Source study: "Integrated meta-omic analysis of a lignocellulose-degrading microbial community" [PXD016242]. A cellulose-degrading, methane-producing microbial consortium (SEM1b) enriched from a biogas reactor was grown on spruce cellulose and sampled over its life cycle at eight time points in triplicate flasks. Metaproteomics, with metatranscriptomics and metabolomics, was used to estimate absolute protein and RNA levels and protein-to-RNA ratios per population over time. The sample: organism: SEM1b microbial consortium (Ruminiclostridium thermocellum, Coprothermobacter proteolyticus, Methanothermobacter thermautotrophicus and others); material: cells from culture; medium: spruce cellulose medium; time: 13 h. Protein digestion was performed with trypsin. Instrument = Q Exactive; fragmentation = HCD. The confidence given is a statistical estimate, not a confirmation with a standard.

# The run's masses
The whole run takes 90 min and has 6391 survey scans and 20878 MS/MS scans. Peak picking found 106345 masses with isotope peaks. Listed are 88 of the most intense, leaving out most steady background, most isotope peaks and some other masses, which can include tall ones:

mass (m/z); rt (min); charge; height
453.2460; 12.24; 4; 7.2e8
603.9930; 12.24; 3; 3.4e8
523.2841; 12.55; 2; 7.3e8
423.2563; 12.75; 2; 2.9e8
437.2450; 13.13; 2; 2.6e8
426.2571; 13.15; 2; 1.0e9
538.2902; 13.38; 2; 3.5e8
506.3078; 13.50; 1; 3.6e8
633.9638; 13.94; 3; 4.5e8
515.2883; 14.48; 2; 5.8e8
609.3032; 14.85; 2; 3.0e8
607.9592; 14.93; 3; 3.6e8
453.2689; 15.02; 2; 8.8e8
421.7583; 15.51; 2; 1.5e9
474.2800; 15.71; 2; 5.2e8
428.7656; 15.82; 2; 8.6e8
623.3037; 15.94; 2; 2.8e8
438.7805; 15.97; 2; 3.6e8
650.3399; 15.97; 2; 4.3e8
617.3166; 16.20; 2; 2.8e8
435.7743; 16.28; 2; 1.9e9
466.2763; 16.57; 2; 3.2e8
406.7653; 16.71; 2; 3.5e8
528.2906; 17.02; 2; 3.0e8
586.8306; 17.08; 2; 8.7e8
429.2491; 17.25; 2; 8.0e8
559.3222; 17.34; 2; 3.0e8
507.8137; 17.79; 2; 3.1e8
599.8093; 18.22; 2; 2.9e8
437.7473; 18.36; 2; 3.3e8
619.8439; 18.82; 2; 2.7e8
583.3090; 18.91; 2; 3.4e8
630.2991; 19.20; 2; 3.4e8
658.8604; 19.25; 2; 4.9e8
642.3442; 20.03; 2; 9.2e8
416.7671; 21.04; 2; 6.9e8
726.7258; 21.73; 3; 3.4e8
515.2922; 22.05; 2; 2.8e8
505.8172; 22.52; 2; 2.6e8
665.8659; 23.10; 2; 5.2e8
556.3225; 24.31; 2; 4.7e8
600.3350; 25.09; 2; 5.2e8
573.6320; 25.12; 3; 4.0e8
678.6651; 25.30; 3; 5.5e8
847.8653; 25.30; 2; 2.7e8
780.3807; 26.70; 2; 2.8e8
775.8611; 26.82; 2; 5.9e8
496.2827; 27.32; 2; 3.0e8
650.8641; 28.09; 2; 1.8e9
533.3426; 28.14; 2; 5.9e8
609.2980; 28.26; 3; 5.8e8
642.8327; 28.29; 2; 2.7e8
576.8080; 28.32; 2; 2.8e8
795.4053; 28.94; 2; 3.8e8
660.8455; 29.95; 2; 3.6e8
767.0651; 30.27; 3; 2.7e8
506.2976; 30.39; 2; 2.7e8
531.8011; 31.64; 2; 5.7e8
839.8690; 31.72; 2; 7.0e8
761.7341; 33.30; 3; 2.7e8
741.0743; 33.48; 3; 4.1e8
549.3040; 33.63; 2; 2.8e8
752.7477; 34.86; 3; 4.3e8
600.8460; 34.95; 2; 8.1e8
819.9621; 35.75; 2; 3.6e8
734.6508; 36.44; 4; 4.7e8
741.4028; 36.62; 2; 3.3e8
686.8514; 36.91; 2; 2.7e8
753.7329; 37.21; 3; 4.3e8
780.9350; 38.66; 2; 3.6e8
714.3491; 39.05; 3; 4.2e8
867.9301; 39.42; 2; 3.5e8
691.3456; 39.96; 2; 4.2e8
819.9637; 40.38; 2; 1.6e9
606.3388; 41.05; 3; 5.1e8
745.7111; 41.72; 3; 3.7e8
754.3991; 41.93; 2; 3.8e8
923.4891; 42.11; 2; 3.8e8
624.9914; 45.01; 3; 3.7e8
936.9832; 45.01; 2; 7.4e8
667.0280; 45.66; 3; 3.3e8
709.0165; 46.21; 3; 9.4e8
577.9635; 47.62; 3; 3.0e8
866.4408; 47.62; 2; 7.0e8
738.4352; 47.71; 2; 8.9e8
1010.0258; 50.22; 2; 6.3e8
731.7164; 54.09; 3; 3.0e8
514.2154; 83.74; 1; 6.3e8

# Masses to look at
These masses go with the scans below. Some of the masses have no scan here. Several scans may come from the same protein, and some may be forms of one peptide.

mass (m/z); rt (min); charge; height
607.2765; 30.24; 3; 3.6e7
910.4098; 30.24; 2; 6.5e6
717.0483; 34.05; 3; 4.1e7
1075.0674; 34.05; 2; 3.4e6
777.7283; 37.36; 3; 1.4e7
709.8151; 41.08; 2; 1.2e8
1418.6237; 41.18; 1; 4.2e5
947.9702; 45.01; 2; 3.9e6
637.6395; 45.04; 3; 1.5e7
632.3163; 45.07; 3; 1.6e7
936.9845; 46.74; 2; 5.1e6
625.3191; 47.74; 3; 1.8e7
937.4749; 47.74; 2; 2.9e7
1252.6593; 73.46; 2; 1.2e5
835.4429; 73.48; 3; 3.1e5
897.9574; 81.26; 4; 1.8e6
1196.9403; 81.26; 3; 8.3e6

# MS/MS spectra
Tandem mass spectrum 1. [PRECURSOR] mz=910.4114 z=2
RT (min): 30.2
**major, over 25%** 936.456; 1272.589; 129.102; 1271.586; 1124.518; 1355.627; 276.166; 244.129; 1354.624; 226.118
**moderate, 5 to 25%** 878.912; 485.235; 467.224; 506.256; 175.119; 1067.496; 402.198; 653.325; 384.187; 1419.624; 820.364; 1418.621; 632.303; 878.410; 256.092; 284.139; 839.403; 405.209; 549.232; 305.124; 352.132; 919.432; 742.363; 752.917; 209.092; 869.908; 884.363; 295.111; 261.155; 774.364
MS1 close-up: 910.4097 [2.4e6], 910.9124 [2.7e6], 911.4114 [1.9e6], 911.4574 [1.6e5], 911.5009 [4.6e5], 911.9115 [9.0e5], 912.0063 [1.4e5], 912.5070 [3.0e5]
Peptide matches: {"GTDKM(+15.99)FGMPWFTETR": "99%"}
Fragment annotation: 175.12 is y1, 244.13 is internal-DK, 256.09 is b3-H2O, 276.17 is y2, 284.14 is internal-PW, 295.11 is internal-M(+15.99)F, 352.13 is internal-M(+15.99)FG, 384.19 is b4-H2O, 402.20 is b4, 405.21 is y3, 485.24 is b5-CH4SO, 506.26 is y4, 549.23 is b5, 632.30 is b6-CH4SO, 653.33 is y5, 820.36 is b8-CH4SO, 839.40 is y6, 878.41 is precursor-CH4SO 2+, 884.36 is b8, 919.43 is y7-NH3, 936.46 is y7, 1067.50 is y8, 1124.52 is y9, 1271.59 is y10, 1272.59 is y10 iso1, 1354.62 is y11-CH4SO, 1355.63 is y11-CH4SO iso1, 1418.62 is y11, 1419.62 is y11 iso1

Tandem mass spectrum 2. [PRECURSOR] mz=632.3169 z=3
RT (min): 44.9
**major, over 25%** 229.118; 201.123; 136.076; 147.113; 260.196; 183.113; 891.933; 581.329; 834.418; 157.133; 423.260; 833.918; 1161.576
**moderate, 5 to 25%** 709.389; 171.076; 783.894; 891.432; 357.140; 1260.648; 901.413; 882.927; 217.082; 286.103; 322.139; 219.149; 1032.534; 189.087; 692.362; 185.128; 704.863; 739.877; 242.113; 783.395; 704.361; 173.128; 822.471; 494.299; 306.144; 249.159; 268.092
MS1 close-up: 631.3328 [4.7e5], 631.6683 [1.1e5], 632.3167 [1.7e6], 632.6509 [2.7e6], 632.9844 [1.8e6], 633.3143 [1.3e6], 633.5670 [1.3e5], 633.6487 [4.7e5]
Peptide matches: {"IDTSAFVESTLQSAYIK, carrying a sodium ion in place of a proton (+21.982 Da) at an undetermined site": "90%"}
Fragment annotation: 136.08 is Imm-Y, 147.11 is y1, 171.08 is internal-TS-H2O, 189.09 is internal-TS, 201.12 is a2, 217.08 is internal-DT, 229.12 is b2, 260.20 is y2, 306.14 is internal-SAF, 322.14 is internal-SAY, 423.26 is y3, 494.30 is y4, 581.33 is y5, 692.36 is y6-NH3, 704.36 is y12 2+, 704.86 is y12 2+ iso1, 709.39 is y6, 739.88 is y13 2+, 783.40 is y14 2+, 783.89 is y14 2+ iso1, 822.47 is y7, 833.92 is y15 2+, 834.42 is y15 2+ iso1, 891.43 is y16 2+, 891.93 is y16 2+ iso1, 1161.58 is y10, 1260.65 is y11

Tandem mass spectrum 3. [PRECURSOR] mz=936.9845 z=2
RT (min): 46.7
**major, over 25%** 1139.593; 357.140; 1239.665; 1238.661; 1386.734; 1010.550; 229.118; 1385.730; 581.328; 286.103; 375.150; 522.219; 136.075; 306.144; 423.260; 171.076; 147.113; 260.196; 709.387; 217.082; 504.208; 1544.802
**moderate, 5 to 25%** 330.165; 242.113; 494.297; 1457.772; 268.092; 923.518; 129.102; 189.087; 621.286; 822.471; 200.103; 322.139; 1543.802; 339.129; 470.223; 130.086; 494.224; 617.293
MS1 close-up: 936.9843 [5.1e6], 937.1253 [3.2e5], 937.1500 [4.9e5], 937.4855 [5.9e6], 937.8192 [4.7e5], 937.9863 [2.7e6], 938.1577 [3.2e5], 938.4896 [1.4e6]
Relative to scan 2, the neutral mass is about 21.97 Da lighter. Recurring here: scan 2's b2, y1, y2, y3, y4, y5, y6 and y7. Shifted by that mass: that scan's y10 to 1139.59, y11 to 1238.66.
Peptide matches: {"IDTSAFVESTLQSAYIK": "99%"}
Fragment annotation: 129.10 is y1-H2O, 130.09 is y1-NH3, 136.08 is Imm-Y, 147.11 is y1, 171.08 is internal-TS-H2O, 189.09 is internal-TS, 217.08 is internal-DT, 229.12 is b2, 260.20 is y2, 306.14 is internal-SAF, 322.14 is internal-SAY, 330.17 is b3, 375.15 is internal-DTSA, 423.26 is y3, 470.22 is b5-H2O, 494.30 is y4, 581.33 is y5, 617.29 is b6-H2O, 709.39 is y6, 822.47 is y7, 923.52 is y8, 1010.55 is y9, 1139.59 is y10, 1238.66 is y11, 1239.67 is y11 iso1, 1385.73 is y12, 1386.73 is y12 iso1, 1543.80 is y14, 1544.80 is y14 iso1

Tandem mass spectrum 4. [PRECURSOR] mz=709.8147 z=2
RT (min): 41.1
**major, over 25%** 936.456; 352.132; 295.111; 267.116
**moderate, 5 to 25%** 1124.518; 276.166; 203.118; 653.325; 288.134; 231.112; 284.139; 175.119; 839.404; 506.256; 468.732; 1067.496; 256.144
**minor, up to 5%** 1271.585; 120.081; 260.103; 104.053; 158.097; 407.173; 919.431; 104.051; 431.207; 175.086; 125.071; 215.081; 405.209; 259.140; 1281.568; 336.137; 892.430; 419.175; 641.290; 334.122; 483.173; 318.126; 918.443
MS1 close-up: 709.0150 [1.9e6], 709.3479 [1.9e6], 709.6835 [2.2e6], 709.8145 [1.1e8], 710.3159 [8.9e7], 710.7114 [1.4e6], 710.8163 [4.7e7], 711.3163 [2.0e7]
Compared with scan 1, this peptide measures about 401.19 Da lighter. Recurring here: scan 1's y3, y4, y5, y6, y7, y8, y9 and y10. Moved by the same mass: that scan's b8 to 483.17 (b4 here).
Peptide matches: {"M(+15.99)FGMPWFTETR": "99%"}
Fragment annotation: 104.05 is Imm-M, 120.08 is Imm-F, 175.12 is y1, 231.11 is b2-CH4SO, 256.14 is internal-PW-CO, 259.14 is y2-NH3, 267.12 is a2, 276.17 is y2, 284.14 is internal-PW, 288.13 is b3-CH4SO, 295.11 is b2, 334.12 is b3-H2O, 336.14 is internal-FGM, 352.13 is b3, 405.21 is y3, 419.18 is b4-CH4SO, 431.21 is internal-PWF, 468.73 is y7 2+, 483.17 is b4, 506.26 is y4, 653.33 is y5, 839.40 is y6, 918.44 is y7-H2O, 919.43 is y7-NH3, 936.46 is y7, 1067.50 is y8, 1124.52 is y9, 1271.59 is y10

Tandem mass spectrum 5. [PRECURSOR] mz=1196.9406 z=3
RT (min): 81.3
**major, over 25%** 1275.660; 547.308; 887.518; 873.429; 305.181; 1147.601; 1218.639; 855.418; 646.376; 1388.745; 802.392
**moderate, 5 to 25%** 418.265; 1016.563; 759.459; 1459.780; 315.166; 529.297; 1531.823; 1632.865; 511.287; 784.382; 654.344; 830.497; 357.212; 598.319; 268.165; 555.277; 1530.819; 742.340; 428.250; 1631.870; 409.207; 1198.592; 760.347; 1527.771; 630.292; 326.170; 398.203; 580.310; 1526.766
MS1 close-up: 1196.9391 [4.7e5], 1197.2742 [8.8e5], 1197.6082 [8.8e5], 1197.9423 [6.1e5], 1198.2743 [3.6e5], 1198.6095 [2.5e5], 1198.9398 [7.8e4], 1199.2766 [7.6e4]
Peptide matches: {"ITAAATSGEAPDITQVGSTWTAAIGAMEGALVELTGK": "99%"}
Fragment annotation: 268.17 is b3-H2O, 305.18 is y3, 315.17 is internal-TAAA, 326.17 is internal-PDI, 357.21 is b4, 418.27 is y4, 428.25 is b5, 511.29 is b6-H2O, 529.30 is b6, 547.31 is y5, 555.28 is internal-PDITQ, 598.32 is b7-H2O, 646.38 is y6, 654.34 is internal-PDITQV, 759.46 is y7, 784.38 is b9-H2O, 802.39 is b9, 830.50 is y8, 855.42 is b10-H2O, 873.43 is b10, 887.52 is y9, 1016.56 is y10, 1147.60 is y11, 1198.59 is b13, 1218.64 is y12, 1275.66 is y13, 1388.75 is y14, 1459.78 is y15, 1526.77 is b16, 1527.77 is b16 iso1, 1530.82 is y16, 1531.82 is y16 iso1, 1631.87 is y17, 1632.87 is y17 iso1

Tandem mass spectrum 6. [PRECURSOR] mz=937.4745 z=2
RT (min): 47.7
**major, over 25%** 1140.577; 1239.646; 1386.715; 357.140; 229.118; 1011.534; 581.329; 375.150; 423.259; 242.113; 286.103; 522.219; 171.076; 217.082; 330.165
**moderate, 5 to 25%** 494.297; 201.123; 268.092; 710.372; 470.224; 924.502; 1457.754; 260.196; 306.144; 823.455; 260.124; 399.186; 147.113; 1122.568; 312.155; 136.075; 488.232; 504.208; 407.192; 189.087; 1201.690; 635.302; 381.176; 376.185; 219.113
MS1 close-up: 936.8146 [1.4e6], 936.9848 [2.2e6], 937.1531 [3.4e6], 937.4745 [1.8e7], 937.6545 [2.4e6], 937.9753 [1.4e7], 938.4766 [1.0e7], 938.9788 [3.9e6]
Compared with scan 3, the neutral mass is about 0.98 Da heavier. The peaks in common include that scan's b2, b3, y1, y2, y3, y4 and y5. Shifted by that mass: that scan's y6 to 710.37, y7 to 823.46, y8 to 924.50, y9 to 1011.53, y10 to 1140.58.
Peptide matches: {"IDTSAFVESTLQ(+0.98)SAYIK": "99%"}
Fragment annotation: 136.08 is Imm-Y, 147.11 is y1, 171.08 is internal-TS-H2O, 189.09 is internal-TS, 201.12 is a2, 217.08 is internal-DT, 219.11 is internal-AF, 229.12 is b2, 242.11 is internal-TSA-H2O, 260.12 is internal-TSA, 260.20 is y2, 306.14 is internal-SAF, 312.16 is b3-H2O, 330.17 is b3, 375.15 is internal-DTSA, 376.19 is internal-FVE, 399.19 is b4-H2O, 407.19 is internal-TSAF, 423.26 is y3, 470.22 is b5-H2O, 488.23 is b5, 494.30 is y4, 581.33 is y5, 635.30 is b6, 710.37 is y6, 823.46 is y7, 924.50 is y8, 1011.53 is y9, 1122.57 is y10-H2O, 1140.58 is y10, 1239.65 is y11, 1386.72 is y12, 1457.75 is y13

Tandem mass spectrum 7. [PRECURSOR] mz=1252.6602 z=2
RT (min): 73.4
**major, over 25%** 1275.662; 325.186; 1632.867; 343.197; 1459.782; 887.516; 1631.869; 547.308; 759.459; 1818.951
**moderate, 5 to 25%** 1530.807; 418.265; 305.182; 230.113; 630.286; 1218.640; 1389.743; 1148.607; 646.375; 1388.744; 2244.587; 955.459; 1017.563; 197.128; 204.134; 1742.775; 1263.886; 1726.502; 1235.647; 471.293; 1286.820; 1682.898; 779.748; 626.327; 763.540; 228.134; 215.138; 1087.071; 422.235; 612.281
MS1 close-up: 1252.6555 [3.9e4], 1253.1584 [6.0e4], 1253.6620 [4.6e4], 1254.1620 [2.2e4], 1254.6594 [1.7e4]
Relative to scan 5, the neutral mass is about 1084.49 Da lighter. The peaks in common include scan 5's y7, y9, y12, y13, y14, y15, y16 and y17.
Peptide matches: {"ITQVGSTWTAAIGAMEGALVELTGK": "99%"}
Fragment annotation: 197.13 is b2-H2O, 204.13 is y2, 215.14 is b2, 228.13 is internal-QV, 230.11 is internal-TQ, 305.18 is y3, 325.19 is b3-H2O, 343.20 is b3, 418.27 is y4, 547.31 is y5, 646.38 is y6, 759.46 is y7, 887.52 is y9, 1218.64 is y12, 1275.66 is y13, 1388.74 is y14, 1389.74 is y14 iso1, 1459.78 is y15, 1530.81 is y16, 1631.87 is y17, 1632.87 is y17 iso1

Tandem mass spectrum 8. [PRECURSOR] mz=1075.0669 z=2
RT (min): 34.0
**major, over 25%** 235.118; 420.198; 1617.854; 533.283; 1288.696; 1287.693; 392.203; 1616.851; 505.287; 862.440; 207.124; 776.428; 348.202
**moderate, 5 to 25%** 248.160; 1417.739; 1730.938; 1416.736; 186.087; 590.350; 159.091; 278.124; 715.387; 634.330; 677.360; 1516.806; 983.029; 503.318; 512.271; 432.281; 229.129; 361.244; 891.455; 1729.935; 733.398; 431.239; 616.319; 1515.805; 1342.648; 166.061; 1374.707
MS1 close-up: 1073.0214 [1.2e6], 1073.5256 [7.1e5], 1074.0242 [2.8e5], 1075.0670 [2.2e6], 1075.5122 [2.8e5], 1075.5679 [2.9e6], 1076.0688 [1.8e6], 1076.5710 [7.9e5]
Peptide matches: {"ANPHITVEPTVVDWSAALTK": "99%"}
Fragment annotation: 159.09 is Imm-W, 186.09 is b2, 207.12 is internal-PH-CO, 235.12 is internal-PH, 248.16 is y2, 348.20 is internal-PHI, 361.24 is y3, 392.20 is a4, 420.20 is b4, 432.28 is y4, 503.32 is y5, 505.29 is a5, 512.27 is internal-PTVVD, 533.28 is b5, 590.35 is y6, 616.32 is b6-H2O, 634.33 is b6, 677.36 is internal-PHITVE, 715.39 is b7-H2O, 733.40 is b7, 776.43 is y7, 862.44 is b8, 891.46 is y8, 1287.69 is y12, 1288.70 is y12 iso1, 1416.74 is y13, 1417.74 is y13 iso1, 1515.81 is y14, 1516.81 is y14 iso1, 1616.85 is y15, 1617.85 is y15 iso1, 1729.94 is y16, 1730.94 is y16 iso1

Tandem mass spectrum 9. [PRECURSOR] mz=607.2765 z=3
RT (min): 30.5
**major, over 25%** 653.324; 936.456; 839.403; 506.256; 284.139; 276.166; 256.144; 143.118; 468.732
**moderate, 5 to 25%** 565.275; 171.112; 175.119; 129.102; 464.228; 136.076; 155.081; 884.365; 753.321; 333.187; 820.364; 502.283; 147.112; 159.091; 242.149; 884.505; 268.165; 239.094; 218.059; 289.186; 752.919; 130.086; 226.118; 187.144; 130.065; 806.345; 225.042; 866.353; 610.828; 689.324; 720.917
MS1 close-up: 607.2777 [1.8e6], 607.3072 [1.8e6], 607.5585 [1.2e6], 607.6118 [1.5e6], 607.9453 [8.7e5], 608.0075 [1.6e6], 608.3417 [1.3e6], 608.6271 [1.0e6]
The same neutral mass as scan 1, at another charge and at about the same time. The peaks in common include that scan's b8, y1, y2, y4, y5, y6 and y7.
Peptide matches: {"GTDKM(+15.99)FGMPWFTETR": "95%"}
Fragment annotation: 159.09 is Imm-W, 175.12 is y1, 256.14 is internal-PW-CO, 276.17 is y2, 284.14 is internal-PW, 468.73 is y7 2+, 506.26 is y4, 653.32 is y5, 689.32 is b7-CH4SO, 753.32 is b7, 820.36 is b8-CH4SO, 839.40 is y6, 866.35 is b8-H2O, 884.37 is b8, 936.46 is y7

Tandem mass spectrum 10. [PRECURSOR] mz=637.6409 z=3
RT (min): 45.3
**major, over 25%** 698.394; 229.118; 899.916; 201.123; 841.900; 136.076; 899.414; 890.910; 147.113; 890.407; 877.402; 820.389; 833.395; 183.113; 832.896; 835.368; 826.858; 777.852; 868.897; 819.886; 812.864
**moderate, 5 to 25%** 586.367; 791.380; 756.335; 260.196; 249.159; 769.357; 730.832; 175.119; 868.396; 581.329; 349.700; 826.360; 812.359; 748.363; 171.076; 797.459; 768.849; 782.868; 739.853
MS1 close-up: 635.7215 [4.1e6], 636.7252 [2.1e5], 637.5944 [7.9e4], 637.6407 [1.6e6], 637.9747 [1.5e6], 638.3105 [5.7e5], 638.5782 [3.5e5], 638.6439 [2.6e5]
Peptide matches: {"IDTSAFVESTLQSAYIK, carrying a calcium ion in place of two protons (+37.947 Da) at an undetermined site": "30%"}
Fragment annotation: 136.08 is Imm-Y, 147.11 is y1, 201.12 is a2, 229.12 is b2, 260.20 is y2, 581.33 is y5, 782.87 is y14-NH3 2+, 791.38 is y14 2+, 832.90 is y15-H2O 2+, 833.40 is y15-H2O 2+ iso1, 841.90 is y15 2+, 890.41 is y16-H2O 2+, 890.91 is y16-H2O 2+ iso1, 899.41 is y16 2+, 899.92 is y16 2+ iso1

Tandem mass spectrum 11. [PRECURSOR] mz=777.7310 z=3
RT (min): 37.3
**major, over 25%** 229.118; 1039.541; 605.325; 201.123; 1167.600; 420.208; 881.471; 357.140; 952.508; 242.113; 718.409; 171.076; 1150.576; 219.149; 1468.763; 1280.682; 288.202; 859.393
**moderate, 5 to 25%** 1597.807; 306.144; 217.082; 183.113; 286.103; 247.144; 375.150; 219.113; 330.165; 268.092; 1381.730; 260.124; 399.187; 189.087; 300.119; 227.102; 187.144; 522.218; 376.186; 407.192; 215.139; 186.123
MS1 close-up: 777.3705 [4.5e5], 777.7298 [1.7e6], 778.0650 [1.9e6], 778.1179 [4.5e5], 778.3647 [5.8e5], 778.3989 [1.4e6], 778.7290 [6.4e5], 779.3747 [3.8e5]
Compared with scan 3, the neutral mass is about 458.22 Da heavier. Recurring here: that scan's b2 and b3. Moved by the same mass: that scan's y1 to 605.33 (y5 here), y2 to 718.41 (y6 here), y3 to 881.47 (y7 here), y4 to 952.51 (y8 here), y5 to 1039.54 (y9 here).
Peptide matches: {"IDTSAFVESTLQSAYIK(+57.02)GTDK": "75%"}
Fragment annotation: 171.08 is internal-TS-H2O, 187.14 is internal-TL-CO, 189.09 is internal-TS, 201.12 is a2, 215.14 is internal-TL, 217.08 is internal-DT, 219.11 is internal-AF, 219.15 is internal-FV-CO, 229.12 is b2, 242.11 is internal-TSA-H2O, 247.14 is internal-FV, 260.12 is internal-TSA, 306.14 is internal-SAF, 330.17 is b3, 375.15 is internal-DTSA, 376.19 is internal-FVE, 399.19 is b4-H2O, 407.19 is internal-TSAF, 420.21 is y4, 605.33 is y5, 718.41 is y6, 881.47 is y7, 952.51 is y8, 1039.54 is y9, 1150.58 is y10-NH3, 1167.60 is y10, 1280.68 is y11, 1381.73 is y12, 1468.76 is y13, 1597.81 is y14

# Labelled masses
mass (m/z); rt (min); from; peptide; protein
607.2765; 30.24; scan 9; GTDKM(+15.99)FGMPWFTETR; Extracellular solute-binding protein family 1 (A3DE73)
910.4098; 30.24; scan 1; GTDKM(+15.99)FGMPWFTETR; Extracellular solute-binding protein family 1 (A3DE73)
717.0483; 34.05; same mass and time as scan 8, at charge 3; ANPHITVEPTVVDWSAALTK; Extracellular solute-binding protein family 1 (A3DE73)
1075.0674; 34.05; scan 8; ANPHITVEPTVVDWSAALTK; Extracellular solute-binding protein family 1 (A3DE73)
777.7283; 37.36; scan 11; IDTSAFVESTLQSAYIK(+57.02)GTDK (uncertain); Extracellular solute-binding protein family 1 (A3DE73), if the peptide is right
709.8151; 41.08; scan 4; M(+15.99)FGMPWFTETR; Extracellular solute-binding protein family 1 (A3DE73)
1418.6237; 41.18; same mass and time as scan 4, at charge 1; M(+15.99)FGMPWFTETR; Extracellular solute-binding protein family 1 (A3DE73)
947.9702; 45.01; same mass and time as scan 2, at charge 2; IDTSAFVESTLQSAYIK and a sodium ion in place of a proton (+21.982 Da), position not fixed by the fragments; Extracellular solute-binding protein family 1 (A3DE73)
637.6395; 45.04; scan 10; IDTSAFVESTLQSAYIK + a calcium ion in place of two protons (+37.947 Da) (site open) (only a guess); Extracellular solute-binding protein family 1 (A3DE73), if the peptide is right
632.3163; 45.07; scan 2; IDTSAFVESTLQSAYIK, carrying a sodium ion in place of a proton (+21.982 Da) at an undetermined site; Extracellular solute-binding protein family 1 (A3DE73)
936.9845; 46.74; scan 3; IDTSAFVESTLQSAYIK; Extracellular solute-binding protein family 1 (A3DE73)
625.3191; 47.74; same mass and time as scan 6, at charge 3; IDTSAFVESTLQ(+0.98)SAYIK; Extracellular solute-binding protein family 1 (A3DE73)
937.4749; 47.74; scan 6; IDTSAFVESTLQ(+0.98)SAYIK; Extracellular solute-binding protein family 1 (A3DE73)
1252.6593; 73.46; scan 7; ITQVGSTWTAAIGAMEGALVELTGK; Extracellular solute-binding protein family 1 (A3DE73)
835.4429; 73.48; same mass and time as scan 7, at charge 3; ITQVGSTWTAAIGAMEGALVELTGK; Extracellular solute-binding protein family 1 (A3DE73)
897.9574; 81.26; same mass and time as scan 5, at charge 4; ITAAATSGEAPDITQVGSTWTAAIGAMEGALVELTGK; Extracellular solute-binding protein family 1 (A3DE73)
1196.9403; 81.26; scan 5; ITAAATSGEAPDITQVGSTWTAAIGAMEGALVELTGK; Extracellular solute-binding protein family 1 (A3DE73)

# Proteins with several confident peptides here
- Scans 1, 2, 3, 4, 5, 6, 7, 8 and 9: 6 peptides of Extracellular solute-binding protein family 1 (Cthe_1020, A3DE73, Acetivibrio thermocellus). These scans cover residues 77-165 of its 459 residues. Scans 10 and 11 may belong here too.